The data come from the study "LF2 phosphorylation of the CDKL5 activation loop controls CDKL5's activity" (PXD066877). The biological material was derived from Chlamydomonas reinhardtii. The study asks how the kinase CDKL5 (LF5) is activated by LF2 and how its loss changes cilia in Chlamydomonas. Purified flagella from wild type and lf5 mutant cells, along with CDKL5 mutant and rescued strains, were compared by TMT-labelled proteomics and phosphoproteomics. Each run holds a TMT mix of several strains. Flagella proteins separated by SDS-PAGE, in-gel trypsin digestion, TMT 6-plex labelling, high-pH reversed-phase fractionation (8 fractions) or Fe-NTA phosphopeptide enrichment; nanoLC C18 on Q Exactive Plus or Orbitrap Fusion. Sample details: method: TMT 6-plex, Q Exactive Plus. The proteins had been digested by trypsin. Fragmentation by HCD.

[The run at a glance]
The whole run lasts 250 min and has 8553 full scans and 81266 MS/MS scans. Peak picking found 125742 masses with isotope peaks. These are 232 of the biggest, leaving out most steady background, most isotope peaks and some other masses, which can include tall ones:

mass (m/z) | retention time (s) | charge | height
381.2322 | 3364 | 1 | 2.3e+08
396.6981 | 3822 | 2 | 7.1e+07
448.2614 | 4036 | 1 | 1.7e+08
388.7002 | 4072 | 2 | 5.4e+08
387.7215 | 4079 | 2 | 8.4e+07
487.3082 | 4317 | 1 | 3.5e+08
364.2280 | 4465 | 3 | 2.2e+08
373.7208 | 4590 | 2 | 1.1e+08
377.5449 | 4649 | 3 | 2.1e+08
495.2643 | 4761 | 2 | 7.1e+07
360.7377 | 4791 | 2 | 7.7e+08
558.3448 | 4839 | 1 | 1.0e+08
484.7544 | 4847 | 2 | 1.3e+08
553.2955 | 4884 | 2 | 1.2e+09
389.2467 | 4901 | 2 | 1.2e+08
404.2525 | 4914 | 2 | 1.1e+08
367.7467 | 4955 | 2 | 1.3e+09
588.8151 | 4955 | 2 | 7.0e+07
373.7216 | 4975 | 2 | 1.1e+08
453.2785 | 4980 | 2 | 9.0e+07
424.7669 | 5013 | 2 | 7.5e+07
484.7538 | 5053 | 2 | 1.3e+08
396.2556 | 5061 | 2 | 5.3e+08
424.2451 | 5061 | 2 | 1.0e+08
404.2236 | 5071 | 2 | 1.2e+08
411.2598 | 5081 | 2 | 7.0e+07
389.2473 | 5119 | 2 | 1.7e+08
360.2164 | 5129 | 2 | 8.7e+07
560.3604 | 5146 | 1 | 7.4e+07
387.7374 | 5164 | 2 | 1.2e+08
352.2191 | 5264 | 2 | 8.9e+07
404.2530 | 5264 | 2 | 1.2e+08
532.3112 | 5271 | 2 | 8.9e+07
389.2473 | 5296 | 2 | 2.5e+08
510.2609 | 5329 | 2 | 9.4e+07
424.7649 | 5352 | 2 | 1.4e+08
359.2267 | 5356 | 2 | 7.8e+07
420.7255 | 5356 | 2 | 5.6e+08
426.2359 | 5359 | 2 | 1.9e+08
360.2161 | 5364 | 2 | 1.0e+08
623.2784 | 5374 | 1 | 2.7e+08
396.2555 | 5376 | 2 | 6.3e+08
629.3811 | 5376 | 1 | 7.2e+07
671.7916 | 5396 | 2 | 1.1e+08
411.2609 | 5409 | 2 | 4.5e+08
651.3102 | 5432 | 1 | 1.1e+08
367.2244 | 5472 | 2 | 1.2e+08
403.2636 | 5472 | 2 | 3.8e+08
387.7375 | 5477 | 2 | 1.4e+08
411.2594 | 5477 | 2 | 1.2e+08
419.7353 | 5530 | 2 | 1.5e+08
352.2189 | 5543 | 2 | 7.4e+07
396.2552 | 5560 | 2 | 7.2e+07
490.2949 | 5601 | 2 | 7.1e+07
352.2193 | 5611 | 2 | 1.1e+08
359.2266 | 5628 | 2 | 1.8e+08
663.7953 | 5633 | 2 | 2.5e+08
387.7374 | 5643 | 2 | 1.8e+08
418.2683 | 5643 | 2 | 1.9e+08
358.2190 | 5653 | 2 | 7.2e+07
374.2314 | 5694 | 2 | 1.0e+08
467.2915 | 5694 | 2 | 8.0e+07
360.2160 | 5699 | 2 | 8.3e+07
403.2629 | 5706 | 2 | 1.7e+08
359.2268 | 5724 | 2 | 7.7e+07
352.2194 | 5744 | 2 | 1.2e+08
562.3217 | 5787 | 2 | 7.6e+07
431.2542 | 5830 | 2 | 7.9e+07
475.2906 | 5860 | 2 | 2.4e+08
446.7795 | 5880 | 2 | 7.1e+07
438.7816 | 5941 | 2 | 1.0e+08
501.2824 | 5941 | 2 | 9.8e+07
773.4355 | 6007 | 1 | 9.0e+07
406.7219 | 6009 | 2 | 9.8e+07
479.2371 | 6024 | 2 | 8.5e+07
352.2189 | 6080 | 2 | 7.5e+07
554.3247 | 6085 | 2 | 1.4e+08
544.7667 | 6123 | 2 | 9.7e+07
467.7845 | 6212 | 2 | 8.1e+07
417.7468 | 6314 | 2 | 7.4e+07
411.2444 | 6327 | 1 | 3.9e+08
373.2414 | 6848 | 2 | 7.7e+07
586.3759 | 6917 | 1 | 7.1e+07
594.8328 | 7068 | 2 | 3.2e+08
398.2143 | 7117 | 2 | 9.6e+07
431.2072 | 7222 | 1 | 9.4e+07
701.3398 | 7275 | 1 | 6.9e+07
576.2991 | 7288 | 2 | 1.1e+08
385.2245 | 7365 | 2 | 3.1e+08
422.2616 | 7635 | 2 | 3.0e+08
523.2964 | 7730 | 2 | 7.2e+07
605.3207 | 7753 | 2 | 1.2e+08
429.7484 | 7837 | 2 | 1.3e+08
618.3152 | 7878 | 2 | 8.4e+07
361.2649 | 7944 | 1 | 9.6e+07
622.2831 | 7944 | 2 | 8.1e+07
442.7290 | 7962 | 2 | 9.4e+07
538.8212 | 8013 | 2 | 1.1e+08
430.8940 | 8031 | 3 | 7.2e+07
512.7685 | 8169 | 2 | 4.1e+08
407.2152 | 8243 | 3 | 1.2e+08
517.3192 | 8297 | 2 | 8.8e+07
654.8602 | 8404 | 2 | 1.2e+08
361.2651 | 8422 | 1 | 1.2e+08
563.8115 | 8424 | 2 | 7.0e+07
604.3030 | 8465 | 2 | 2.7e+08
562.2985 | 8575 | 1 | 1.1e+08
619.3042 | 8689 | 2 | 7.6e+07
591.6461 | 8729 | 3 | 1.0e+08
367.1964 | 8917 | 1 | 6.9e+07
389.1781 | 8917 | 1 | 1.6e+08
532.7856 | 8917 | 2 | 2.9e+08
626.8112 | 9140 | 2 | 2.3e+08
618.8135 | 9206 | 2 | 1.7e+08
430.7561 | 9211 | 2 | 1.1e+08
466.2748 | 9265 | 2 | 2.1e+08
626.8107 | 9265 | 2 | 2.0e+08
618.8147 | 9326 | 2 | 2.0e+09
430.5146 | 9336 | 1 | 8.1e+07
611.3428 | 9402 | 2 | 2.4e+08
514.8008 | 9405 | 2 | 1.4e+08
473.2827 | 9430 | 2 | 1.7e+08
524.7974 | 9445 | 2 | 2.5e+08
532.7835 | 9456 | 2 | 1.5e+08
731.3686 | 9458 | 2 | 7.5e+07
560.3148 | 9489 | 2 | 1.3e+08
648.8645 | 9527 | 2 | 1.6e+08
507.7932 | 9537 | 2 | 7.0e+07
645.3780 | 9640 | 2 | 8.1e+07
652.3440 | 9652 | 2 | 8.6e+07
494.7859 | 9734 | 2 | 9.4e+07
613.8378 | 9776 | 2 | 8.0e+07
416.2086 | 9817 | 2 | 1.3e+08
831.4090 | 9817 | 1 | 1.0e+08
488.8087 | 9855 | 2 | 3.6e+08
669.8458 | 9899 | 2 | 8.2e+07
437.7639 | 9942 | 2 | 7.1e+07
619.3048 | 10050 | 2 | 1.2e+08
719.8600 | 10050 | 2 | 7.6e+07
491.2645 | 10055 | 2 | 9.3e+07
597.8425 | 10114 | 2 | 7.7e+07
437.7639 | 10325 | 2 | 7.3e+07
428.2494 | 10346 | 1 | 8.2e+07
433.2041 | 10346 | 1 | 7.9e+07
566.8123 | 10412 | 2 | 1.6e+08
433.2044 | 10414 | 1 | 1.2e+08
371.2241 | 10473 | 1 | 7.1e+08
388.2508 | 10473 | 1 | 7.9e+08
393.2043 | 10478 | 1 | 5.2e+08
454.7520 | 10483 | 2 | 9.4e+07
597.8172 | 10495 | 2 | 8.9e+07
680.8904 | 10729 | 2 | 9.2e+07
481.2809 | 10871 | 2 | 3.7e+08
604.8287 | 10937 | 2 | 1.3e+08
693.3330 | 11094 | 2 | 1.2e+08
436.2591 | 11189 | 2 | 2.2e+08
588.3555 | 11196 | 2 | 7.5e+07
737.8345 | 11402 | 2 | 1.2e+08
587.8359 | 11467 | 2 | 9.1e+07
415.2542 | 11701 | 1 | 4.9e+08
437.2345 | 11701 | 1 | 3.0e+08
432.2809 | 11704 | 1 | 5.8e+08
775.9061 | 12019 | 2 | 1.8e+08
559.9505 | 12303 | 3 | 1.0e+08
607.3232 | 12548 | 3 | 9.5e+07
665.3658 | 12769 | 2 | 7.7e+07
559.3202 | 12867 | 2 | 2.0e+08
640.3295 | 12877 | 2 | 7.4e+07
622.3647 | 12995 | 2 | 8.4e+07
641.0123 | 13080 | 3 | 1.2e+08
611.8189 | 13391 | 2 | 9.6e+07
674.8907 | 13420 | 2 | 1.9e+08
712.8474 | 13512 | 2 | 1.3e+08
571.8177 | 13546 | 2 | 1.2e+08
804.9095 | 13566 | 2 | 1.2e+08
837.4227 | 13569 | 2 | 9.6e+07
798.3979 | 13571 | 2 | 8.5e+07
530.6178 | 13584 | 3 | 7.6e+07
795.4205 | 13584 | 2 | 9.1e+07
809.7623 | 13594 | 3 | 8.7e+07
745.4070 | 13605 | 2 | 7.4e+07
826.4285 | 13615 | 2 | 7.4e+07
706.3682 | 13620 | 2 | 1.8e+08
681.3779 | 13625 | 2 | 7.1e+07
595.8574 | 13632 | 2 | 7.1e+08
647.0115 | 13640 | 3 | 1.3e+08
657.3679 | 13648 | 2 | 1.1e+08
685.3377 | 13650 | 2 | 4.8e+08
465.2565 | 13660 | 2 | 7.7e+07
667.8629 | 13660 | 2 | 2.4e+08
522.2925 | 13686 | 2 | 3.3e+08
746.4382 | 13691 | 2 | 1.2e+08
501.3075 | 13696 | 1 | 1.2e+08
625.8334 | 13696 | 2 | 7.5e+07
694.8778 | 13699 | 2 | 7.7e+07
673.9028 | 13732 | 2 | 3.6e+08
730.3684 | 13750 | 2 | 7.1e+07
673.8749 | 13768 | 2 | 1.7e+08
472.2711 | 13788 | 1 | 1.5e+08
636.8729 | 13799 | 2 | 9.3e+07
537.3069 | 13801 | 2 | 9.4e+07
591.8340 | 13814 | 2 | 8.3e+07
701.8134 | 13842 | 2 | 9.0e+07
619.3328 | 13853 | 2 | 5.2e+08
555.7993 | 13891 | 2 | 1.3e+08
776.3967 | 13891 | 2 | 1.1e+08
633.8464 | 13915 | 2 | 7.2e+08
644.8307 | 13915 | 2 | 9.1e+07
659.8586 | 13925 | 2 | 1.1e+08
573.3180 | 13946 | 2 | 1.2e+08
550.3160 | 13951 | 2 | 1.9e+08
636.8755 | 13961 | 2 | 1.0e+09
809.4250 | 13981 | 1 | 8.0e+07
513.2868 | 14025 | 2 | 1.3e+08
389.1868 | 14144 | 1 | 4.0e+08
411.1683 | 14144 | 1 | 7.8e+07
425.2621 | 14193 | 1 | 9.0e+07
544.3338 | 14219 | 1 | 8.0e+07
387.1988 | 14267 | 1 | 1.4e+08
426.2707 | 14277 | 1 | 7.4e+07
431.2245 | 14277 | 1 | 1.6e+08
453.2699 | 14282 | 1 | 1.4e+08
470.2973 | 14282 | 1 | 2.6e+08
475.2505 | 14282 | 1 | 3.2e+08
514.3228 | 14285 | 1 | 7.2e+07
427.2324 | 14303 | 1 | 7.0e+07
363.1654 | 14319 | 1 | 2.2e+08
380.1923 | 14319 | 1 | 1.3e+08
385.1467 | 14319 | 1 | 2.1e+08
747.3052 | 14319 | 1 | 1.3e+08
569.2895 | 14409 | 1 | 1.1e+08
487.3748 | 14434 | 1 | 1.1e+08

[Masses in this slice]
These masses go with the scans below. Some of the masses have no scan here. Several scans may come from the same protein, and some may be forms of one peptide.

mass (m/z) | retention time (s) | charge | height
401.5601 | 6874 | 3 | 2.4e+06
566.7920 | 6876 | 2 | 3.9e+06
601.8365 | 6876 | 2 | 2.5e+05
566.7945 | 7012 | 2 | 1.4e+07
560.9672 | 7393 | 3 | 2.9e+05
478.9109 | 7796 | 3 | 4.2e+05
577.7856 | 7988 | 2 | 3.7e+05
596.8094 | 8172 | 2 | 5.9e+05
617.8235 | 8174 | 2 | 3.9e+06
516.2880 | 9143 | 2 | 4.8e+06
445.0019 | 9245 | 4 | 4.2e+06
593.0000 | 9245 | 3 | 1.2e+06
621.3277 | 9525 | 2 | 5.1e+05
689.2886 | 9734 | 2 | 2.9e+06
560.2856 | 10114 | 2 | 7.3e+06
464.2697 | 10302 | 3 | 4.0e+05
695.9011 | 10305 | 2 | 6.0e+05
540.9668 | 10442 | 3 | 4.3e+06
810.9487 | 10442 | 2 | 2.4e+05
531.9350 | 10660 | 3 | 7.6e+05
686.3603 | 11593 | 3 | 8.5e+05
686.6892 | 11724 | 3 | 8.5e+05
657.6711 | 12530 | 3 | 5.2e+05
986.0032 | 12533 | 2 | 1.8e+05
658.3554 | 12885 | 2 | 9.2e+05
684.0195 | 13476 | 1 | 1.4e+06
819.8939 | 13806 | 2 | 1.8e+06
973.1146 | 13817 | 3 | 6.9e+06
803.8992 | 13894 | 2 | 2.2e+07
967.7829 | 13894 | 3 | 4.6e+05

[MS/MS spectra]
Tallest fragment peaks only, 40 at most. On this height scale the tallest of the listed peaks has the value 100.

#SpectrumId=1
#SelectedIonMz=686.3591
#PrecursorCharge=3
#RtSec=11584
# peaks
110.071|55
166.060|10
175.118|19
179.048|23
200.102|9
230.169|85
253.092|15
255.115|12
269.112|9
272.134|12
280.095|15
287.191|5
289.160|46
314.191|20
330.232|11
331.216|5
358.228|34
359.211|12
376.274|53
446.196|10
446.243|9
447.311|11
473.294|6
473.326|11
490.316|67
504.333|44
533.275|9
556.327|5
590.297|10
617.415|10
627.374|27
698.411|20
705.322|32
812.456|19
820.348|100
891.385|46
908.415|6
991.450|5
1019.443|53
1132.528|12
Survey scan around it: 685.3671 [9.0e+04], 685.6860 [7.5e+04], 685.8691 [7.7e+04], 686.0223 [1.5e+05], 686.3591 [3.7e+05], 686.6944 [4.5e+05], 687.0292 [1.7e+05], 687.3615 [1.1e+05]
Ions assigned: y(1) 376.274, y(2) 490.316, y(3) 627.374, y(3)++ 314.191, y(4) 698.411, y(5) 812.456, b(1) 359.211, b(2) 446.243, b(3) 533.275, b(4) 590.297, b(5) 705.322, b(6) 820.348, b(7) 891.385, b(8) 1019.443, b(9) 1132.528, y(2)-NH3 473.294, a(1) 331.216, a(8) 991.450, int(AQ) 200.102, immonium H 110.071, cleaved tag 230.169
Candidate: (tmt)-ESSGDDAQLLNAHNK(tmt) [secure, 99%]
Source protein: Intraflagellar transport protein 121 (CHLRE_11g475000v5, A8JFR3)

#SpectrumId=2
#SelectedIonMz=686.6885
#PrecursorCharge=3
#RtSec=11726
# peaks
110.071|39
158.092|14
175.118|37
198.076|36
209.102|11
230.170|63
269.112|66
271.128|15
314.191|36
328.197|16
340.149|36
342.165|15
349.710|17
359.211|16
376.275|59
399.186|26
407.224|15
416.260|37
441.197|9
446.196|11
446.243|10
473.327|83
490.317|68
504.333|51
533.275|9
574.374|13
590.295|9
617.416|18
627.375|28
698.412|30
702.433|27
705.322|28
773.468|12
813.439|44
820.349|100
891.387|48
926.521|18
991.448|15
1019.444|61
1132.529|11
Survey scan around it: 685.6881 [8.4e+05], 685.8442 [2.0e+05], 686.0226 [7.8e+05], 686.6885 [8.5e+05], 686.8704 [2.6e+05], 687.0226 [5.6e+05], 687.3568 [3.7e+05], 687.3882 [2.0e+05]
Against scan 1, this peptide measures about 0.99 Da heavier. The peaks in common include that scan's b(7), b(8), b(9), y(1), y(2), y(3), y(3)++ and y(4). Moved by the same mass: that scan's y(5) to 813.439.
Ions assigned: y(1) 376.275, y(2) 490.317, y(3) 627.375, y(3)++ 314.191, y(4) 698.412, y(4)++ 349.710, y(5) 813.439, y(5)++ 407.224, y(6) 926.521, b(1) 359.211, b(2) 446.243, b(3) 533.275, b(4) 590.295, b(5) 705.322, b(6) 820.349, b(7) 891.387, b(8) 1019.444, b(9) 1132.529, a(8) 991.448, int(AH) 209.102, immonium H 110.071, cleaved tag 230.170
Candidate: (tmt)-ESSGDDAQLLN(deam)AHNK(tmt) [secure, 99%]
Source protein: Intraflagellar transport protein 121 (CHLRE_11g475000v5, A8JFR3)

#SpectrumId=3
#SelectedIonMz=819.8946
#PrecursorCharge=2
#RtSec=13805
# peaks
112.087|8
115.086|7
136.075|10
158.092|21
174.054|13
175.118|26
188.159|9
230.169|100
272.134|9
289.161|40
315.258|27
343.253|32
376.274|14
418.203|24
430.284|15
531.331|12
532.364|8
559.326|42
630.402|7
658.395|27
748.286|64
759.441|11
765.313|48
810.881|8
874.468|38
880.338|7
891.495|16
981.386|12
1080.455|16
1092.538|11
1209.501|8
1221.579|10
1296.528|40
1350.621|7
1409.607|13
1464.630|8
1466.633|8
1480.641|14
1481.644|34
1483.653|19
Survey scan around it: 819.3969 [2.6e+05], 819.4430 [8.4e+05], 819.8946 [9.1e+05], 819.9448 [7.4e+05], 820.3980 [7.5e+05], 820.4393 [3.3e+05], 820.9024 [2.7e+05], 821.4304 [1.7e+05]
Ions assigned: y(1) 175.118, y(3) 289.161, y(4) 418.203, y(6) 765.313, y(7) 880.338, y(8) 981.386, y(9) 1080.455, y(10) 1209.501, y(11) 1296.528, b(1) 343.253, b(2) 430.284, b(3) 559.326, b(4) 658.395, b(5) 759.441, b(6) 874.468, b(7) 1092.538, b(8) 1221.579, b(9) 1350.621, y(1)-NH3 158.092, y(3)-NH3 272.134, y(6)-NH3 748.286, a(1) 315.258, a(3) 531.331, a(4) 630.402, p-H2O++ 810.881, immonium R-NH3 112.087, cleaved tag 230.169
Candidate: (tmt)-LSEVTDW(diox)EEGGR [probable, 90%]
Source protein: IC97/Casc1 N-terminal domain-containing protein (CHLRE_14g631200v5, A0A2K3CYR5)

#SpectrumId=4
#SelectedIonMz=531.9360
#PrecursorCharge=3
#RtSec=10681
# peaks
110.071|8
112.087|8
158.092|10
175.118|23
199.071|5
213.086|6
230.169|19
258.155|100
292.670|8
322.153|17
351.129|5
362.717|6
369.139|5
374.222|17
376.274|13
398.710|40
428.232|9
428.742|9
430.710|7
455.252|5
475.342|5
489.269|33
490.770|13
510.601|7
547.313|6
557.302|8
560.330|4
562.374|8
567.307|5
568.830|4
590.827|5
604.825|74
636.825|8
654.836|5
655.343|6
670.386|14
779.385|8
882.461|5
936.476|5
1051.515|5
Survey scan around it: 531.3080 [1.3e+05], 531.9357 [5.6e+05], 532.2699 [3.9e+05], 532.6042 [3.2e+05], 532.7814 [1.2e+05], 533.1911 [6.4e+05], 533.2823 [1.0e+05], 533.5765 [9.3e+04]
Ions assigned: y(1) 175.118, y(2) 322.153, b(5)++ 430.710, b(9)++ 636.825, y(1)-NH3 158.092, y(2)-CH4SO 258.155, y(5)-CH4SO 557.302, y(6)-CH4SO 670.386, b(2)-CH4SO 428.232, p-CH4SO+++ 510.601, immonium R-NH3 112.087, cleaved tag 230.169
Candidate: (tmt)-M(ox)DRPDLAIDM(ox)R [probable, 90%]
Source protein: Intraflagellar transport protein 121 (CHLRE_11g475000v5, A8JFR3)

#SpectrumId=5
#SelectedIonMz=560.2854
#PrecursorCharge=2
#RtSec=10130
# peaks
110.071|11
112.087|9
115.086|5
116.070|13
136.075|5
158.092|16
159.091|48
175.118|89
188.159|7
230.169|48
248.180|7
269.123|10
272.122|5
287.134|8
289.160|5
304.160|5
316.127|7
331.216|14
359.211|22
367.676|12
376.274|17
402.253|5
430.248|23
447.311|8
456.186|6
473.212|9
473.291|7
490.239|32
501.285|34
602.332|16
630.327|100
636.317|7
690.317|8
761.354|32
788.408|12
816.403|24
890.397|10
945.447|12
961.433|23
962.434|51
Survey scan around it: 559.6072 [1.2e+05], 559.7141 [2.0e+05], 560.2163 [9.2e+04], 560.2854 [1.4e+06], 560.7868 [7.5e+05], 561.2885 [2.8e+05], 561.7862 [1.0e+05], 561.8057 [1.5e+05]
Ions assigned: y(1) 175.118, y(2) 304.160, y(3) 490.239, y(5) 690.317, y(6) 761.354, b(1) 359.211, b(2) 430.248, b(3) 501.285, b(4) 630.327, b(5) 816.403, b(6) 945.447, y(1)-NH3 158.092, y(2)-NH3 287.134, y(3)-NH3 473.212, a(1) 331.216, a(2) 402.253, a(3) 473.291, a(4) 602.332, a(5) 788.408, int(AAE) 272.122, int(EW) 316.127, immonium R-NH3 112.087, immonium W 159.091, cleaved tag 230.169
Candidate: (tmt)-EAAEWER [secure, 99%]
Source protein: IC97/Casc1 N-terminal domain-containing protein (CHLRE_14g631200v5, A0A2K3CYR5)

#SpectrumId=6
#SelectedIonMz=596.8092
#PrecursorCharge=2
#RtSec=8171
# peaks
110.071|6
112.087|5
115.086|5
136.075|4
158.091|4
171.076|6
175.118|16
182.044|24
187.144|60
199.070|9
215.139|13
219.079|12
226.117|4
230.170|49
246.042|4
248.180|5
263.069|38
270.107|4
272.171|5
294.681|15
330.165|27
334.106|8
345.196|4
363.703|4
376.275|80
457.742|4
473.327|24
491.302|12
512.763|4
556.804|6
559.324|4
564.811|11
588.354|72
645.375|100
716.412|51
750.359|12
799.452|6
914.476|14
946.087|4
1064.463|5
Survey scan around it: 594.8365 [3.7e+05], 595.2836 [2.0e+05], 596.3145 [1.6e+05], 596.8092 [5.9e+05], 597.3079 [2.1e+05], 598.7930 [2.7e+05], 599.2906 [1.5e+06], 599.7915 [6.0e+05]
Ions assigned: y(1) 376.275, y(2) 491.302, y(3) 588.354, y(4) 645.375, y(5) 716.412, b(2) 215.139, b(3) 330.165, y(6)-CH4SO 799.452, y(7)-CH4SO 914.476, a(2) 187.144, p-CH4SO++ 564.811, int(M(ox)A) 219.079, int(AGP) 226.117, int(DM(ox)) 263.069, int(GPD) 270.107, int(DM(ox)A) 334.106, cleaved tag 230.170
Candidate: TLDM(ox)AGPDK(tmt) [secure, 99%]
Source protein: Intraflagellar transport protein 121 (CHLRE_11g475000v5, A8JFR3)

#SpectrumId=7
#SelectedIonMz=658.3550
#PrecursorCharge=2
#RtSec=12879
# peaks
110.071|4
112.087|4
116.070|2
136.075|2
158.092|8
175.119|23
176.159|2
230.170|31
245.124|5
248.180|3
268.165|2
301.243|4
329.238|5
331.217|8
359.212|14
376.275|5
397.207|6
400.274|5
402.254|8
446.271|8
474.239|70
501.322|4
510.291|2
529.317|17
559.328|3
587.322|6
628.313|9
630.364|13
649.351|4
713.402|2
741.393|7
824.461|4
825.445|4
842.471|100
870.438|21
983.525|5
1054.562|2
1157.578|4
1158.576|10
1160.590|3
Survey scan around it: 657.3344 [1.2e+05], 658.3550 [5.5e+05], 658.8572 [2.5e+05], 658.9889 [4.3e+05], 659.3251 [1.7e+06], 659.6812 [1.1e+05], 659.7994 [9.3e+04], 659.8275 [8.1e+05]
Ions assigned: y(1) 175.119, y(4) 446.271, y(8) 842.471, b(1) 359.212, b(2) 474.239, b(4) 628.313, b(5) 741.393, b(6) 870.438, b(7) 983.525, b(8) 1054.562, y(1)-NH3 158.092, y(2)-NH3 245.124, y(8)-H2O 824.461, y(8)-NH3 825.445, a(1) 331.217, a(5) 713.402, p-H2O++ 649.351, int(PGL) 268.165, int(PGLE) 397.207, int(PGLEL) 510.291, immonium R-NH3 112.087, cleaved tag 230.170
Candidate: (tmt)-EDPGLELASR [secure, 99%]
Source protein: Uncharacterized protein (CHLRE_13g571000v5, A0A2K3CZM1)

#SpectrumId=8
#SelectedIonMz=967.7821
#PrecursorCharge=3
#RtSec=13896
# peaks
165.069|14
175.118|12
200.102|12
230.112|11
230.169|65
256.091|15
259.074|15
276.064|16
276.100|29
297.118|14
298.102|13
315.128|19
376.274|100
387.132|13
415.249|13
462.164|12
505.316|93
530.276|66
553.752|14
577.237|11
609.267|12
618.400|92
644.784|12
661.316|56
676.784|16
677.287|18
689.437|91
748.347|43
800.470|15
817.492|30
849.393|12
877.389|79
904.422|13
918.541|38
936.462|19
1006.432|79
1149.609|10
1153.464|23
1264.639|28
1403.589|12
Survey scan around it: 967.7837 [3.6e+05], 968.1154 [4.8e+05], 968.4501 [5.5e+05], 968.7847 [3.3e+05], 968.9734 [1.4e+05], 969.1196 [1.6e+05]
Ions assigned: y(1) 376.274, y(2) 505.316, y(3) 618.400, y(4) 689.437, y(5) 817.492, y(6) 918.541, y(8) 1149.609, y(9) 1264.639, b(2) 415.249, b(3) 530.276, b(4) 661.316, b(5) 748.347, b(6) 877.389, b(7) 1006.432, b(8) 1153.464, y(5)-NH3 800.470, b(11)-CH4SO 1403.589, a(6) 849.393, int(QA) 200.102, int(TQ) 230.112, int(DC(cam)) 276.064, int(M(ox)Q) 276.100, int(QAD) 315.128, int(M(ox)QAD) 462.164, cleaved tag 230.169
Candidate: (tmt)-NADMSEEM(ox)QADAVDC(cam)ATQALEK(tmt) [secure, 99%]
Source protein: Dynein 8 kDa light chain, flagellar outer arm (Q39580)

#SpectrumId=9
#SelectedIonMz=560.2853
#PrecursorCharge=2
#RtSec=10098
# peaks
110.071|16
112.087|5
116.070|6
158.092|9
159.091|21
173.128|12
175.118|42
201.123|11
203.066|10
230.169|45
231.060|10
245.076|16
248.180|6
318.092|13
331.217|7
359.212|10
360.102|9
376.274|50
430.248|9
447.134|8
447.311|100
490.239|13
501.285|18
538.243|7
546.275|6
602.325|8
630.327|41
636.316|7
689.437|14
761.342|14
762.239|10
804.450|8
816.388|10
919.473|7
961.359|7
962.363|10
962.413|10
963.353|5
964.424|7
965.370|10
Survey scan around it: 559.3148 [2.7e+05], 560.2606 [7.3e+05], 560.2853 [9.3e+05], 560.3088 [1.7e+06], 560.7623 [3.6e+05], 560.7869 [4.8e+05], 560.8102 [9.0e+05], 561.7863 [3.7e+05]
The same precursor as scan 5. The peaks in common include that scan's b(1), b(2), b(3), b(4), y(1) and y(3).
Ions assigned: y(1) 175.118, y(3) 490.239, b(1) 359.212, b(2) 430.248, b(3) 501.285, b(4) 630.327, y(1)-NH3 158.092, a(1) 331.217, immonium R-NH3 112.087, immonium W 159.091, cleaved tag 230.169
Candidate: (tmt)-EAAEWER [probable, 90%]
Source protein: IC97/Casc1 N-terminal domain-containing protein (CHLRE_14g631200v5, A0A2K3CYR5)

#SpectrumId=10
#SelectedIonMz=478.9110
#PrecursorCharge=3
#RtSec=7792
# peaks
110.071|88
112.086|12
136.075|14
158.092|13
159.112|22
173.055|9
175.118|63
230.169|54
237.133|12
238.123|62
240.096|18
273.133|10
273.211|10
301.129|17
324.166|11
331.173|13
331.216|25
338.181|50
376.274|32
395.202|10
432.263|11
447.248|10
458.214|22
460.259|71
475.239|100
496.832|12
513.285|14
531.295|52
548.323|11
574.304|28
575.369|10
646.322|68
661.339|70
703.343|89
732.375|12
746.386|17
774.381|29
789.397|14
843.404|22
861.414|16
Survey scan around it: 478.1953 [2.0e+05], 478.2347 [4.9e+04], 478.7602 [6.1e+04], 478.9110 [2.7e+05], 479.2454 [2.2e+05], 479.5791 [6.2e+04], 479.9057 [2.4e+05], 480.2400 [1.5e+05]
Ions assigned: y(1) 175.118, y(2) 338.181, y(3) 475.239, y(3)++ 238.123, y(4) 574.304, y(5) 661.339, y(5)++ 331.173, y(6) 732.375, y(7) 789.397, y(7)++ 395.202, b(1) 331.216, b(2) 460.259, b(3) 531.295, b(4) 646.322, b(5) 703.343, b(6) 774.381, b(7) 861.414, y(1)-NH3 158.092, y(3)-NH3 458.214, b(3)-H2O 513.285, b(7)-H2O 843.404, a(2) 432.263, a(6) 746.386, int(DG) 173.055, int(VH) 237.133, int(HY-CO) 273.133, int(HY) 301.129, int(SVH) 324.166, immonium H 110.071, immonium R-NH3 112.086, immonium Y 136.075, cleaved tag 230.169
Candidate: (tmt)-TEADGASVHYR [secure, 99%]
Source protein: Sulfatase-modifying factor enzyme-like domain-containing protein (CHLRE_08g380000v5, A0A2K3DHZ2)

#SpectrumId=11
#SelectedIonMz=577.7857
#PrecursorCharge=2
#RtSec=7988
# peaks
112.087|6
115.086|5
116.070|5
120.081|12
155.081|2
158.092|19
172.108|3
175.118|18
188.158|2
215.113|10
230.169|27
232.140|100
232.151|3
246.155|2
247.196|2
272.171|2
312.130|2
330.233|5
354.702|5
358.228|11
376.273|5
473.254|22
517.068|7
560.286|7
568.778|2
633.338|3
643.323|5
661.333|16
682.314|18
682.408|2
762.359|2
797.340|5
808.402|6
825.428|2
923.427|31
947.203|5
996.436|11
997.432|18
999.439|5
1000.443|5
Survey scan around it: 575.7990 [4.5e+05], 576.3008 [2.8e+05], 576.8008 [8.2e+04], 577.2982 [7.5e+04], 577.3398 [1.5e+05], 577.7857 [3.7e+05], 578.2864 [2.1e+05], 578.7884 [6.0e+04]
Ions assigned: y(1) 175.118, y(2) 232.140, y(6) 682.314, y(7) 797.340, b(1) 358.228, b(2) 473.254, b(3) 560.286, b(4) 661.333, b(5) 808.402, b(6) 923.427, y(1)-NH3 158.092, y(2)-NH3 215.113, b(4)-H2O 643.323, a(1) 330.233, a(4) 633.338, p-H2O++ 568.778, immonium R-NH3 112.087, immonium F 120.081, cleaved tag 230.169
Candidate: (tmt)-QDSTFDGR [secure, 99%]
Source protein: Uncharacterized protein (CHLRE_13g571000v5, A0A2K3CZM1)

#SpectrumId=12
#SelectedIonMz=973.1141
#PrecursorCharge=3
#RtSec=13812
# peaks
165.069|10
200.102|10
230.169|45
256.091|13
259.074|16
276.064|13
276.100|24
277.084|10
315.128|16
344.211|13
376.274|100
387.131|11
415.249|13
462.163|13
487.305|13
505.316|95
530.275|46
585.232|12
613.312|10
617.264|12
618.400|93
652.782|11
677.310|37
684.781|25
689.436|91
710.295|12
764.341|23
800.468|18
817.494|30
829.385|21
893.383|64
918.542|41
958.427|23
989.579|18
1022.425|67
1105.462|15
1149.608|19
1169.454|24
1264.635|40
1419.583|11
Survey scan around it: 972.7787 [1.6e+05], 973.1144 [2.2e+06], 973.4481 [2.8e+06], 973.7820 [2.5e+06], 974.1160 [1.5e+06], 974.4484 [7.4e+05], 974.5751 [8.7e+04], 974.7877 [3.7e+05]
Relative to scan 8, this peptide measures about 16.00 Da heavier. Recurring here: scan 8's y(1), y(2), y(3), y(4), y(5), y(6), y(8) and y(9). Shifted by that mass: that scan's b(4) to 677.310, b(5) to 764.341, b(6) to 893.383, b(7) to 1022.425, b(8) to 1169.454.
Ions assigned: y(1) 376.274, y(2) 505.316, y(3) 618.400, y(4) 689.436, y(5) 817.494, y(6) 918.542, y(7) 989.579, y(8) 1149.608, y(9) 1264.635, b(1) 344.211, b(2) 415.249, b(3) 530.275, b(4) 677.310, b(5) 764.341, b(6) 893.383, b(7) 1022.425, b(8) 1169.454, y(2)-H2O 487.305, y(5)-NH3 800.468, b(4)-CH4SO 613.312, b(6)-CH4SO 829.385, b(7)-CH4SO 958.427, b(8)-CH4SO 1105.462, b(11)-CH4SO 1419.583, int(QA) 200.102, int(EM(ox)-H2O) 259.074, int(DC(cam)) 276.064, int(M(ox)Q) 276.100, int(EM(ox)) 277.084, int(QAD) 315.128, int(M(ox)QAD) 462.163, cleaved tag 230.169
Candidate: (tmt)-NADM(ox)SEEM(ox)QADAVDC(cam)ATQALEK(tmt) [secure, 99%]
Source protein: Dynein 8 kDa light chain, flagellar outer arm (Q39580)

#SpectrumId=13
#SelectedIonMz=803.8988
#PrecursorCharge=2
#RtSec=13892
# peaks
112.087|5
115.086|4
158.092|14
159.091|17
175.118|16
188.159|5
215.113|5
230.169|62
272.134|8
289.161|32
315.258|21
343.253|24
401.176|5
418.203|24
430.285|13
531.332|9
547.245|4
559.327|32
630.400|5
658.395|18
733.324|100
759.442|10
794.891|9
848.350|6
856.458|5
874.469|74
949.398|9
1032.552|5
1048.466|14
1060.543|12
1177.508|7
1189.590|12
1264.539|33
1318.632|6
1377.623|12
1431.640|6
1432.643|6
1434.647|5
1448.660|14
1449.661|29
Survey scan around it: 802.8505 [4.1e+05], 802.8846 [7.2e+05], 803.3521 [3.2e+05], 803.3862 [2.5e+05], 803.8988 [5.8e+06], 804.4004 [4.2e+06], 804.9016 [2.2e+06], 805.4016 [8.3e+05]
Against scan 3, the neutral mass is about 31.99 Da lighter. The peaks in common include that scan's b(2), b(3), b(4), b(5), b(6), y(1), y(3) and y(4). Moved by the same mass: scan 3's b(7) to 1060.543, b(8) to 1189.590, b(9) to 1318.632, y(6) to 733.324, y(7) to 848.350.
Ions assigned: y(1) 175.118, y(3) 289.161, y(4) 418.203, y(5) 547.245, y(6) 733.324, y(7) 848.350, y(8) 949.398, y(9) 1048.466, y(10) 1177.508, y(11) 1264.539, b(1) 343.253, b(2) 430.285, b(3) 559.327, b(4) 658.395, b(5) 759.442, b(6) 874.469, b(7) 1060.543, b(8) 1189.590, b(9) 1318.632, y(1)-NH3 158.092, y(2)-NH3 215.113, y(3)-NH3 272.134, y(4)-NH3 401.176, b(6)-H2O 856.458, a(1) 315.258, a(3) 531.332, a(4) 630.400, a(7) 1032.552, p-H2O++ 794.891, immonium R-NH3 112.087, immonium W 159.091, cleaved tag 230.169
Candidate: (tmt)-LSEVTDWEEGGR [secure, 99%]
Source protein: IC97/Casc1 N-terminal domain-containing protein (CHLRE_14g631200v5, A0A2K3CYR5)

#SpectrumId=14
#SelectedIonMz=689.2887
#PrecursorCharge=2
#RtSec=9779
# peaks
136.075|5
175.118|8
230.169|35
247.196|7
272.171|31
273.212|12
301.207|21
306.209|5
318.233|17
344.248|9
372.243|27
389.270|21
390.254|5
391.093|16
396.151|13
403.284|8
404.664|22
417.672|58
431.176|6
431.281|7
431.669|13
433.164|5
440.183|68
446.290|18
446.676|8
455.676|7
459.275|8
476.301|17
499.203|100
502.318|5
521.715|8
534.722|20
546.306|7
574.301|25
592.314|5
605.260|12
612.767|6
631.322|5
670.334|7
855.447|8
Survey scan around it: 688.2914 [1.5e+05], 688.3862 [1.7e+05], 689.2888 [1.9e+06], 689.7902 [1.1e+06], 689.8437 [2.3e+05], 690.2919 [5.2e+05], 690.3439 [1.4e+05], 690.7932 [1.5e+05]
Ions assigned: nothing assigned
Candidate: none found

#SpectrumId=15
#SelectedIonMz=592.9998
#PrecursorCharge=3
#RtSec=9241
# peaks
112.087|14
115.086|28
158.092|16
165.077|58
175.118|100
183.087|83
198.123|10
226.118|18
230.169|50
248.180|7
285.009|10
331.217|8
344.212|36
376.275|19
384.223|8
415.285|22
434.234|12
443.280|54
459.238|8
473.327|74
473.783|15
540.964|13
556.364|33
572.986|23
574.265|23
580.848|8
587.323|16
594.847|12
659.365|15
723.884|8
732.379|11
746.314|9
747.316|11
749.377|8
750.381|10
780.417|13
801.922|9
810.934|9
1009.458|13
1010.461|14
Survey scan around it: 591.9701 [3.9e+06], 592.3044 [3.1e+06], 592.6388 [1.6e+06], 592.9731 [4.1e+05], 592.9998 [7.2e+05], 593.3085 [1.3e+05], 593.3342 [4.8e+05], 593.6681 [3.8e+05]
Ions assigned: y(1) 175.118, b(1) 331.217, b(4)++ 473.783, b(6)++ 594.847, b(7)++ 659.365, b(8)++ 723.884, y(1)-NH3 158.092, p-NH3+++ 587.323, immonium R-NH3 112.087, cleaved tag 230.169
Candidate: (tmt)-TK(tmt)EELEEERR [secure, 99%]
Source protein: IC97/Casc1 N-terminal domain-containing protein (CHLRE_14g631200v5, A0A2K3CYR5)

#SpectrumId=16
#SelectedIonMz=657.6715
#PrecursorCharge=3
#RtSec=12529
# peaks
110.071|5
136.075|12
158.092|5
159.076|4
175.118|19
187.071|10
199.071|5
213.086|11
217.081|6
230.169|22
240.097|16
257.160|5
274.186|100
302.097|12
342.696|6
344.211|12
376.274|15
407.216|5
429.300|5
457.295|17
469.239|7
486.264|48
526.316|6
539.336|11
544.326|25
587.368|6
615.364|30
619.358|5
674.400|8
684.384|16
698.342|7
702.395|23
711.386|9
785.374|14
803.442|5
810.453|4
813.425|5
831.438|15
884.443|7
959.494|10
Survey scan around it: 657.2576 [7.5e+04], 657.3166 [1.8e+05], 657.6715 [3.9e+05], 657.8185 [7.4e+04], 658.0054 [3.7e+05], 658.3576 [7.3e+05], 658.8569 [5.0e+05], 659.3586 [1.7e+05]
Ions assigned: y(1) 175.118, y(2) 274.186, y(4) 486.264, y(6) 698.342, y(7) 785.374, y(8) 884.443, b(1) 344.211, b(2) 457.295, b(3) 544.326, b(4) 615.364, b(5) 702.395, b(6) 831.438, b(7) 959.494, y(1)-NH3 158.092, y(2)-NH3 257.160, y(4)-NH3 469.239, b(3)-H2O 526.316, b(5)-H2O 684.384, b(6)-H2O 813.425, a(2) 429.300, a(4) 587.368, a(5) 674.400, a(6) 803.442, int(SA) 159.076, int(SE-H2O) 199.071, int(PD) 213.086, int(SE) 217.081, cleaved tag 230.169
Candidate: (tmt)-NLSASEQQVSPDPDVR [secure, 99%]
Source protein: protein-serine/threonine phosphatase (CHLRE_16g672397v5, A0A2K3CTY6)

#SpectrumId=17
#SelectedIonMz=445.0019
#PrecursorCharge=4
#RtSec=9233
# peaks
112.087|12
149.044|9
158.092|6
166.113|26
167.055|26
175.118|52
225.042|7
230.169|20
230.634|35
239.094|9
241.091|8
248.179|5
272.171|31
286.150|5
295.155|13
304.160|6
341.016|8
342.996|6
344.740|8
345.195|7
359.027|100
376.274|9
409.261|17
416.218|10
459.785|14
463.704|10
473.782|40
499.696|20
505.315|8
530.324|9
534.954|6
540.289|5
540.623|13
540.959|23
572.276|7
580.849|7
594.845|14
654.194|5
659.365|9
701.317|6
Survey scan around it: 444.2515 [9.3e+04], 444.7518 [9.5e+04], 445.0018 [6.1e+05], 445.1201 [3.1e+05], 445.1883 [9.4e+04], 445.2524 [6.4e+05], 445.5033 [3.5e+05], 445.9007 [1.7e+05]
Same neutral mass as scan 15, in a different charge state and at about the same time. Shared peaks include scan 15's b(4)++, b(6)++, b(7)++ and y(1).
Ions assigned: y(1) 175.118, y(2)++ 166.113, y(3)++ 230.634, y(4)++ 295.155, y(6)++ 416.218, b(2)++ 344.740, b(3)++ 409.261, b(4)++ 473.782, b(5)++ 530.324, b(6)++ 594.845, b(7)++ 659.365, y(1)-NH3 158.092, y(4)-NH3 572.276, y(4)-H2O++ 286.150, y(5)-NH3 701.317, immonium R-NH3 112.087, cleaved tag 230.169
Candidate: (tmt)-TK(tmt)EELEEERR [secure, 99%]
Source protein: IC97/Casc1 N-terminal domain-containing protein (CHLRE_14g631200v5, A0A2K3CYR5)

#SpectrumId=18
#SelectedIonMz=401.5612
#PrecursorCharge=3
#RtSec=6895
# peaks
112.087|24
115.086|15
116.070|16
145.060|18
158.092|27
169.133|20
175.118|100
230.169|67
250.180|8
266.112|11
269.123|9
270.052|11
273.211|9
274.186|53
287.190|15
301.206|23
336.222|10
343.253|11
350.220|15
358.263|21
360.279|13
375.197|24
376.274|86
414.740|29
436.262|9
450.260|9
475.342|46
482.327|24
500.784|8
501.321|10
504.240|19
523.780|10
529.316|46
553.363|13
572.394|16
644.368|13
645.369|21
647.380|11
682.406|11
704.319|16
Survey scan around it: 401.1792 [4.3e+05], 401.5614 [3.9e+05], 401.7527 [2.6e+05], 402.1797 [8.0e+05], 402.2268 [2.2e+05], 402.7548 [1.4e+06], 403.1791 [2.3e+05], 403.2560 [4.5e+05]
Ions assigned: y(1) 175.118, y(3) 375.197, y(4) 504.240, y(6) 704.319, b(1) 343.253, b(2)++ 250.180, b(4)++ 350.220, b(5)++ 414.740, b(6)++ 450.260, y(1)-NH3 158.092, b(2)-NH3 482.327, b(3)-NH3 553.363, b(4)-NH3 682.406, immonium R-NH3 112.087, cleaved tag 230.169
Candidate: (tmt)-LRAEEAER [secure, 99%]
Source protein: IC97/Casc1 N-terminal domain-containing protein (CHLRE_14g631200v5, A0A2K3CYR5)

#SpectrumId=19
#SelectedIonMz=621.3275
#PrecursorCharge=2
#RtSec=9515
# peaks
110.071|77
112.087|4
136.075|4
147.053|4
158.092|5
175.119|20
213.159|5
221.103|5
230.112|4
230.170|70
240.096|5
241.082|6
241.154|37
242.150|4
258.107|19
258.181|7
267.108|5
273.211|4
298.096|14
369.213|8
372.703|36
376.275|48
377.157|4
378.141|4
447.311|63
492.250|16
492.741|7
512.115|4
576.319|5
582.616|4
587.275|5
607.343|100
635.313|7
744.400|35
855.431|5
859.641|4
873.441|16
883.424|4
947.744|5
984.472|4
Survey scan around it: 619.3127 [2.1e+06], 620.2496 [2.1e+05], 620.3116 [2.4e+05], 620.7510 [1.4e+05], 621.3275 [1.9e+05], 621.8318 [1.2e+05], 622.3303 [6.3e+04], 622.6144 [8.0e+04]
Ions assigned: nothing assigned
Candidate: no confident match

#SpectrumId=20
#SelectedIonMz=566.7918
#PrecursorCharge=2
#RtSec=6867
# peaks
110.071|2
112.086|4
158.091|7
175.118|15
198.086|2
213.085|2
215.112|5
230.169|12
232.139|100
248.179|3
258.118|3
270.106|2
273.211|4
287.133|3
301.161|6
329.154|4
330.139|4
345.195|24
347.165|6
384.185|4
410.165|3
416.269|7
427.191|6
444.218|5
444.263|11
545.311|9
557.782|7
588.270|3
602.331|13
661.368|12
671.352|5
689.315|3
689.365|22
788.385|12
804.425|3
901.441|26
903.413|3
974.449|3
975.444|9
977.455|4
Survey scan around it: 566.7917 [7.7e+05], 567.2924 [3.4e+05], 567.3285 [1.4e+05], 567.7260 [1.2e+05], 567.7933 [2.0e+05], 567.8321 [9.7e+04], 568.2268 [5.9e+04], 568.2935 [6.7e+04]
Ions assigned: y(1) 175.118, y(2) 232.139, y(3) 347.165, y(4) 444.218, y(6) 588.270, y(7) 689.315, y(8) 788.385, b(1) 345.195, b(2) 444.263, b(3) 545.311, b(4) 602.331, b(5) 689.365, b(7) 901.441, y(1)-NH3 158.091, y(2)-NH3 215.112, y(3)-H2O 329.154, y(3)-NH3 330.139, y(4)-NH3 427.191, b(5)-H2O 671.352, a(2) 416.269, a(5) 661.368, p-H2O++ 557.782, int(PD) 213.085, int(PDG) 270.106, immonium R-NH3 112.086, cleaved tag 230.169
Candidate: (tmt)-DVTGSPDGR [secure, 99%]
Source protein: IC97/Casc1 N-terminal domain-containing protein (CHLRE_14g631200v5, A0A2K3CYR5)

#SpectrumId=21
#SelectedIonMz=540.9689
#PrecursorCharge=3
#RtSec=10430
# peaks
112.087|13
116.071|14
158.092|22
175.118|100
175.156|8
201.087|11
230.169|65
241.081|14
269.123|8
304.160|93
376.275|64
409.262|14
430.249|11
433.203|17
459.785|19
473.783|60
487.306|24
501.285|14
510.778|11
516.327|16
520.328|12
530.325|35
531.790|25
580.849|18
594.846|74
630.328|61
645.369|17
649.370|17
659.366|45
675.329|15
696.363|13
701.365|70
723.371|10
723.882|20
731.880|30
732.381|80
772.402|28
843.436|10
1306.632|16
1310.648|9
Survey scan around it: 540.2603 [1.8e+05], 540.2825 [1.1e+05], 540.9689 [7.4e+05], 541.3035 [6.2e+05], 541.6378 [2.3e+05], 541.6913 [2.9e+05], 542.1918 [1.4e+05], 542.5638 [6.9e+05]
Relative to scan 15, the neutral mass is about 156.09 Da lighter. The peaks in common include that scan's b(4)++, b(6)++, b(7)++, b(8)++ and y(1).
Ions assigned: y(1) 175.118, y(2) 304.160, y(3) 433.203, y(5) 675.329, b(3)++ 409.262, b(4)++ 473.783, b(5)++ 530.325, b(6)++ 594.846, b(7)++ 659.366, b(8)++ 723.882, y(1)-NH3 158.092, int(K(tmt)E) 487.306, immonium R-NH3 112.087, cleaved tag 230.169
Candidate: (tmt)-TK(tmt)EELEEER [secure, 99%]
Source protein: IC97/Casc1 N-terminal domain-containing protein (CHLRE_14g631200v5, A0A2K3CYR5)

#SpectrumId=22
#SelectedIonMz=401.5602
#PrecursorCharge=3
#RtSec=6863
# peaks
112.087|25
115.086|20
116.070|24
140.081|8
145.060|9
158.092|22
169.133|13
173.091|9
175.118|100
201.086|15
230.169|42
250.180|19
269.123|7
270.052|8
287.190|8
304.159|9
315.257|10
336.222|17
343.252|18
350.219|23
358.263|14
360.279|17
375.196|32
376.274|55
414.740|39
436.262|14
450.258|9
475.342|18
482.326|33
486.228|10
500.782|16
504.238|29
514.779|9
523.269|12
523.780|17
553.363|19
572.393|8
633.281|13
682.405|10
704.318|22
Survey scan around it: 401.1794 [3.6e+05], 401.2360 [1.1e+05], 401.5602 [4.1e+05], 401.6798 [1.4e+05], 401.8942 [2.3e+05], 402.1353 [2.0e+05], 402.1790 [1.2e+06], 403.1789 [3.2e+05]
The same precursor as scan 18. Recurring here: that scan's b(2)++, b(4)++, b(5)++, b(6)++, y(1), y(3), y(4) and y(6).
Ions assigned: y(1) 175.118, y(2) 304.159, y(3) 375.196, y(4) 504.238, y(5) 633.281, y(6) 704.318, b(1) 343.252, b(2)++ 250.180, b(4)++ 350.219, b(5)++ 414.740, b(6)++ 450.258, b(7)++ 514.779, y(1)-NH3 158.092, y(4)-H2O 486.228, b(2)-NH3 482.326, b(3)-NH3 553.363, b(4)-NH3 682.405, a(1) 315.257, int(AE-CO) 173.091, int(AE) 201.086, immonium R-NH3 112.087, cleaved tag 230.169
Candidate: (tmt)-LRAEEAER [secure, 99%]
Source protein: IC97/Casc1 N-terminal domain-containing protein (CHLRE_14g631200v5, A0A2K3CYR5)

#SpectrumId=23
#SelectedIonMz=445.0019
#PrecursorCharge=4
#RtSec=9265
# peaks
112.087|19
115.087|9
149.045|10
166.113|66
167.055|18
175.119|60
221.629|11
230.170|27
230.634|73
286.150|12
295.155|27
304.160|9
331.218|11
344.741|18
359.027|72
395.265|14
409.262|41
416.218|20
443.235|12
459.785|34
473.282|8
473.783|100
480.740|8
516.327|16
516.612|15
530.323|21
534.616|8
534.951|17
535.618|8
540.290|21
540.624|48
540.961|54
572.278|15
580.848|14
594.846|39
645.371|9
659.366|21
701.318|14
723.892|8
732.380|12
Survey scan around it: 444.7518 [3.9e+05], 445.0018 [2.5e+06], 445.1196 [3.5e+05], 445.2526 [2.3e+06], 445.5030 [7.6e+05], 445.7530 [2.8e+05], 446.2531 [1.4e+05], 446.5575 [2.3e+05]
The same precursor as scan 17. The peaks in common include scan 17's b(5)++, b(6)++, b(7)++, y(1), y(2)++, y(3)++, y(4)++ and y(6)++.
Ions assigned: y(1) 175.119, y(2)++ 166.113, y(3)++ 230.634, y(4)++ 295.155, y(6)++ 416.218, y(7)++ 480.740, b(1) 331.218, b(2)++ 344.741, b(3)++ 409.262, b(4)++ 473.783, b(5)++ 530.323, b(6)++ 594.846, b(7)++ 659.366, b(8)++ 723.892, y(3)-NH3 443.235, y(3)-H2O++ 221.629, y(4)-NH3 572.278, y(4)-H2O++ 286.150, y(5)-NH3 701.318, immonium R-NH3 112.087, cleaved tag 230.170
Candidate: (tmt)-TK(tmt)EELEEERR [secure, 99%]
Source protein: IC97/Casc1 N-terminal domain-containing protein (CHLRE_14g631200v5, A0A2K3CYR5)

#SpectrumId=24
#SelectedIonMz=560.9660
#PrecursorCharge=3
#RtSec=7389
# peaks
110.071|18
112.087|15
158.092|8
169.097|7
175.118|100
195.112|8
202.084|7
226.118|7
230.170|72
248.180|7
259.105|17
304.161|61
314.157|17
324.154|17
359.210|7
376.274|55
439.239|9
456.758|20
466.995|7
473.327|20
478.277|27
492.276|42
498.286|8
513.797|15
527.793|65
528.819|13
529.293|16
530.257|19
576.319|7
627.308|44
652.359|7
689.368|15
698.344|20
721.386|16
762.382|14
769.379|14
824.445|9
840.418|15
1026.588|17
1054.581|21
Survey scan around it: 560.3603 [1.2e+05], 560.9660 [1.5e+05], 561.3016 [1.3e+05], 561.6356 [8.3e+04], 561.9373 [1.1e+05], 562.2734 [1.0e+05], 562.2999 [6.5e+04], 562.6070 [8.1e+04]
Ions assigned: y(1) 175.118, y(2) 304.161, y(4) 530.257, y(5) 627.308, y(5)++ 314.157, y(6) 698.344, y(7) 769.379, y(8) 840.418, b(1) 359.210, b(7)++ 456.758, b(8)++ 492.276, b(9) 1054.581, b(9)++ 527.793, b(10)++ 576.319, b(12)++ 689.368, y(1)-NH3 158.092, b(2)-NH3 498.286, b(4)-NH3 652.359, b(6)-NH3 824.445, a(9) 1026.588, int(AP) 169.097, int(PP) 195.112, int(PGA) 226.118, int(PPE) 324.154, immonium R-NH3 112.087, cleaved tag 230.170
Candidate: (tmt)-ERPGATAAAPPEER [secure, 99%]
Source protein: Ricin B lectin domain-containing protein (CHLRE_16g682550v5, A0A2K3CUZ0)

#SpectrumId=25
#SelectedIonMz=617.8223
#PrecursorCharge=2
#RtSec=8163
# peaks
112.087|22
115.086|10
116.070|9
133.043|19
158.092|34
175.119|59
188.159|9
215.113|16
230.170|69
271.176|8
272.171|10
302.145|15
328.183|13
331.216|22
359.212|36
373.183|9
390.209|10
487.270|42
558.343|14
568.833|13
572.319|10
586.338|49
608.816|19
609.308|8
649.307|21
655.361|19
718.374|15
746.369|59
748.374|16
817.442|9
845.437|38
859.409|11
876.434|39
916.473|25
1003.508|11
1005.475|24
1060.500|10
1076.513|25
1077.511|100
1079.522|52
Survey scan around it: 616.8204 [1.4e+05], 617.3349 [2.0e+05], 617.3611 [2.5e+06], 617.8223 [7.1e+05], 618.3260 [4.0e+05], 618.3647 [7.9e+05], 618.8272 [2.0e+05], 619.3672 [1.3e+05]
Ions assigned: y(1) 175.119, y(4) 390.209, y(6) 649.307, y(7) 748.374, y(8) 876.434, b(1) 359.212, b(2) 487.270, b(3) 586.338, b(4) 746.369, b(5) 845.437, b(6) 916.473, b(7) 1003.508, y(1)-NH3 158.092, y(2)-NH3 215.113, y(3)-NH3 302.145, y(4)-NH3 373.183, y(8)-NH3 859.409, a(1) 331.216, a(3) 558.343, a(4) 718.374, a(5) 817.442, p-H2O++ 608.816, p-NH3++ 609.308, immonium R-NH3 112.087, immonium C(cam) 133.043, cleaved tag 230.170
Candidate: (tmt)-EQVC(cam)VASGR [secure, 99%]
Source protein: Intraflagellar transport protein 121 (CHLRE_11g475000v5, A8JFR3)

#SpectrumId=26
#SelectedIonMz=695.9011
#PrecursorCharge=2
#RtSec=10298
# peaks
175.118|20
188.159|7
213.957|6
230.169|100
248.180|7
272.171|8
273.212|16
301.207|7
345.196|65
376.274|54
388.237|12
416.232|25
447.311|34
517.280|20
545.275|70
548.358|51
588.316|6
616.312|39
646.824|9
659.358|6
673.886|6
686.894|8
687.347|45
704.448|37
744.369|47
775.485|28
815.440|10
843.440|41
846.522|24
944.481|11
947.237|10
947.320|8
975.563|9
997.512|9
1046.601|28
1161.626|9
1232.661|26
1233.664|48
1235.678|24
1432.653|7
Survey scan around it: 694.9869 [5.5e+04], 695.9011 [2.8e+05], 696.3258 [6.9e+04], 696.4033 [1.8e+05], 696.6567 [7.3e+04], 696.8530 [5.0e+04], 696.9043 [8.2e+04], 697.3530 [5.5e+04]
Ions assigned: y(1) 376.274, y(2) 447.311, y(3) 548.358, y(5) 704.448, y(6) 775.485, y(7) 846.522, y(8) 975.563, y(9) 1046.601, b(1) 345.196, b(2) 416.232, b(3) 545.275, b(4) 616.312, b(5) 687.347, b(6) 744.369, b(7) 843.440, b(8) 944.481, b(9)-H2O 997.512, a(2) 388.237, a(3) 517.280, a(4) 588.316, a(5) 659.358, a(7) 815.440, p-H2O++ 686.894, cleaved tag 230.169
Candidate: (tmt)-DAEAAGVTAK(tmt) [secure, 99%]
Source protein: IC97/Casc1 N-terminal domain-containing protein (CHLRE_14g631200v5, A0A2K3CYR5)

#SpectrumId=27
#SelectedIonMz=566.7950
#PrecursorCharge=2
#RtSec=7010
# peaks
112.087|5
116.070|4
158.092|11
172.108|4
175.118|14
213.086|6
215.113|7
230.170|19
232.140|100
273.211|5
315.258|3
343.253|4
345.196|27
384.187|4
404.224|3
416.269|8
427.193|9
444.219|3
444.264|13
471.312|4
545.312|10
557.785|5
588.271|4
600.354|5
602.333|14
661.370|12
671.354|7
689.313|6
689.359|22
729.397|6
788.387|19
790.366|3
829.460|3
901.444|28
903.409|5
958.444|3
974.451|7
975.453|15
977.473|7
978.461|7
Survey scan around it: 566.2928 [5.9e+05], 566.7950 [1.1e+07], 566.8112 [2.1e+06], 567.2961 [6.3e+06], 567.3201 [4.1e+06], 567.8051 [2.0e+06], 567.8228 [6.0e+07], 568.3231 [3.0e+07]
The same precursor as scan 20, but 2 min later. Recurring here: that scan's b(5), b(7), y(1), y(2), y(4), y(6), y(7) and y(8).
Ions assigned: y(1) 175.118, y(2) 232.140, y(4) 444.219, y(6) 588.271, y(7) 689.313, y(8) 788.387, b(1) 345.196, b(2) 444.264, b(3) 545.312, b(4) 602.333, b(5) 689.359, b(7) 901.444, y(1)-NH3 158.092, y(2)-NH3 215.113, y(4)-NH3 427.193, b(5)-H2O 671.354, a(2) 416.269, a(5) 661.370, p-H2O++ 557.785, int(PD) 213.086, immonium R-NH3 112.087, cleaved tag 230.170
Candidate: (tmt)-DVTGSPDGR [secure, 99%]
Source protein: IC97/Casc1 N-terminal domain-containing protein (CHLRE_14g631200v5, A0A2K3CYR5)

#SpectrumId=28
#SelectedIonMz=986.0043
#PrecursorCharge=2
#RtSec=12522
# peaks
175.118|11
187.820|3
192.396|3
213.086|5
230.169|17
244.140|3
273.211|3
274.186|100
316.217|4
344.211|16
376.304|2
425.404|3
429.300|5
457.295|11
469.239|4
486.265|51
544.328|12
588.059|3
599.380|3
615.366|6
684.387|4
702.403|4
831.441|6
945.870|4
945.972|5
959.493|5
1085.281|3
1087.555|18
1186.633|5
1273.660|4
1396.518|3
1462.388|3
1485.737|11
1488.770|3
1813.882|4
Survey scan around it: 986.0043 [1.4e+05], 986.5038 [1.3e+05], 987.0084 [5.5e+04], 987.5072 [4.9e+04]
The same neutral mass as scan 16, in a different charge state and at about the same time. The peaks in common include that scan's b(3), b(4), b(5), b(6), b(7), y(1), y(2) and y(4).
Ions assigned: y(1) 175.118, y(2) 274.186, y(4) 486.265, b(1) 344.211, b(2) 457.295, b(3) 544.328, b(4) 615.366, b(5) 702.403, b(6) 831.441, b(7) 959.493, b(8) 1087.555, b(9) 1186.633, b(10) 1273.660, b(12) 1485.737, y(4)-NH3 469.239, b(5)-H2O 684.387, a(1) 316.217, a(2) 429.300, int(PD) 213.086, cleaved tag 230.169
Candidate: (tmt)-NLSASEQQVSPDPDVR [secure, 99%]
Source protein: protein-serine/threonine phosphatase (CHLRE_16g672397v5, A0A2K3CTY6)

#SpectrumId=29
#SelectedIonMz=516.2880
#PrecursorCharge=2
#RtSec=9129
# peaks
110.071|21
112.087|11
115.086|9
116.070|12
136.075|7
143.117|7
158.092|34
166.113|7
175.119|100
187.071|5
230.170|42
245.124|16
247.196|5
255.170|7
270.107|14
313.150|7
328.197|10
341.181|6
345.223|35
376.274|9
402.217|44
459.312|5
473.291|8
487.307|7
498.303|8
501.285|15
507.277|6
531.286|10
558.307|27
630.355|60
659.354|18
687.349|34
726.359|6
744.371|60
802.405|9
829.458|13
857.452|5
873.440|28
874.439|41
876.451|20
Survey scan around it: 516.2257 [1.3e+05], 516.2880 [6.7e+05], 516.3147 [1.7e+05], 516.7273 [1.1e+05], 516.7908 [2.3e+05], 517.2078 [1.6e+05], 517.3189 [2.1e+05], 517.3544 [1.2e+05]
Ions assigned: y(1) 175.119, y(3) 345.223, y(5) 531.286, y(6) 630.355, b(2) 402.217, b(3) 501.285, b(4) 558.307, b(5) 687.349, b(6) 744.371, b(7) 857.452, y(1)-NH3 158.092, y(3)-NH3 328.197, b(6)-H2O 726.359, a(3) 473.291, a(5) 659.354, a(7) 829.458, p-H2O++ 507.277, int(GE) 187.071, immonium R-NH3 112.087, cleaved tag 230.170
Candidate: (tmt)-GDVGEGLR [probable, 85%]
Source protein: protein-serine/threonine phosphatase (CHLRE_16g672397v5, A0A2K3CTY6)

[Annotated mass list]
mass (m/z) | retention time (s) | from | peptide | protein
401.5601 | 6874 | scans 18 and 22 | (tmt)-LRAEEAER | IC97/Casc1 N-terminal domain-containing protein (A0A2K3CYR5)
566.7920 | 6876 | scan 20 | (tmt)-DVTGSPDGR | IC97/Casc1 N-terminal domain-containing protein (A0A2K3CYR5)
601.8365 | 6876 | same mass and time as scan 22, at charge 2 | (tmt)-LRAEEAER | IC97/Casc1 N-terminal domain-containing protein (A0A2K3CYR5)
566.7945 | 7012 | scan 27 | (tmt)-DVTGSPDGR | IC97/Casc1 N-terminal domain-containing protein (A0A2K3CYR5)
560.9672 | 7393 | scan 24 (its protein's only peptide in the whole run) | (tmt)-ERPGATAAAPPEER | Ricin B lectin domain-containing protein (A0A2K3CUZ0) (rests on one peptide)
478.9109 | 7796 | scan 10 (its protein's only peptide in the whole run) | (tmt)-TEADGASVHYR | Sulfatase-modifying factor enzyme-like domain-containing protein (A0A2K3DHZ2) (rests on one peptide)
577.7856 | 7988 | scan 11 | (tmt)-QDSTFDGR | Uncharacterized protein (A0A2K3CZM1)
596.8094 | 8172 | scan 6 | TLDM(ox)AGPDK(tmt) | Intraflagellar transport protein 121 (A8JFR3)
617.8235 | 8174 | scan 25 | (tmt)-EQVC(cam)VASGR | Intraflagellar transport protein 121 (A8JFR3)
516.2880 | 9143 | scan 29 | (tmt)-GDVGEGLR | protein-serine/threonine phosphatase (A0A2K3CTY6)
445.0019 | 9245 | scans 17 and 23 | (tmt)-TK(tmt)EELEEERR | IC97/Casc1 N-terminal domain-containing protein (A0A2K3CYR5)
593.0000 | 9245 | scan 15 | (tmt)-TK(tmt)EELEEERR | IC97/Casc1 N-terminal domain-containing protein (A0A2K3CYR5)
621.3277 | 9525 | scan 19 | unknown | -
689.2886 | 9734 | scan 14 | unknown | -
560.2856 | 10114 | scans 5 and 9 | (tmt)-EAAEWER | IC97/Casc1 N-terminal domain-containing protein (A0A2K3CYR5)
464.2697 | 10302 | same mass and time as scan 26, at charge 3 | (tmt)-DAEAAGVTAK(tmt) | IC97/Casc1 N-terminal domain-containing protein (A0A2K3CYR5)
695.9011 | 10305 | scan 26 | (tmt)-DAEAAGVTAK(tmt) | IC97/Casc1 N-terminal domain-containing protein (A0A2K3CYR5)
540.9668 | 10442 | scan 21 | (tmt)-TK(tmt)EELEEER | IC97/Casc1 N-terminal domain-containing protein (A0A2K3CYR5)
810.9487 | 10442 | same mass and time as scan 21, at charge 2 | (tmt)-TK(tmt)EELEEER | IC97/Casc1 N-terminal domain-containing protein (A0A2K3CYR5)
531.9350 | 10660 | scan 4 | (tmt)-M(ox)DRPDLAIDM(ox)R | Intraflagellar transport protein 121 (A8JFR3)
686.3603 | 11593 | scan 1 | (tmt)-ESSGDDAQLLNAHNK(tmt) | Intraflagellar transport protein 121 (A8JFR3)
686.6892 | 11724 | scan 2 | (tmt)-ESSGDDAQLLN(deam)AHNK(tmt) | Intraflagellar transport protein 121 (A8JFR3)
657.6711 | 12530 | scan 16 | (tmt)-NLSASEQQVSPDPDVR | protein-serine/threonine phosphatase (A0A2K3CTY6)
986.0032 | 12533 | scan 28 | (tmt)-NLSASEQQVSPDPDVR | protein-serine/threonine phosphatase (A0A2K3CTY6)
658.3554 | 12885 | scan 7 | (tmt)-EDPGLELASR | Uncharacterized protein (A0A2K3CZM1)
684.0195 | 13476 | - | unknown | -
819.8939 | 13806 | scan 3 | (tmt)-LSEVTDW(diox)EEGGR | IC97/Casc1 N-terminal domain-containing protein (A0A2K3CYR5)
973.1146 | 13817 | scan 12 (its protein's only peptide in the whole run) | (tmt)-NADM(ox)SEEM(ox)QADAVDC(cam)ATQALEK(tmt) | Dynein 8 kDa light chain, flagellar outer arm (Q39580) (rests on one peptide)
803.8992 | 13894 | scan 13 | (tmt)-LSEVTDWEEGGR | IC97/Casc1 N-terminal domain-containing protein (A0A2K3CYR5)
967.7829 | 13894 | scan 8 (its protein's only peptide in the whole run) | (tmt)-NADMSEEM(ox)QADAVDC(cam)ATQALEK(tmt) | Dynein 8 kDa light chain, flagellar outer arm (Q39580) (rests on one peptide)

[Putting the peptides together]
- Scans 1, 2, 4, 6 and 25: 4 peptides of Intraflagellar transport protein 121 (CHLRE_11g475000v5, A8JFR3). These scans cover residues 755-765, 780-794, 974-982 and 1155-1163 of its 1224 residues.
- Scans 3, 5, 9, 13, 15, 17, 18, 20, 21, 22, 23, 26 and 27: 7 peptides of IC97/Casc1 N-terminal domain-containing protein (CHLRE_14g631200v5, A0A2K3CYR5). These scans cover residues 15-24, 38-45, 97-103, 133-141, 574-583 and 622-633 of its 760 residues.
- Scans 7 and 11: 2 peptides of Uncharacterized protein (CHLRE_13g571000v5, A0A2K3CZM1). These scans cover residues 60-67 and 80-89 of its 132 residues.
- Scans 16, 28 and 29: 2 peptides of protein-serine/threonine phosphatase (CHLRE_16g672397v5, A0A2K3CTY6). These scans cover residues 136-143 and 244-259 of its 363 residues.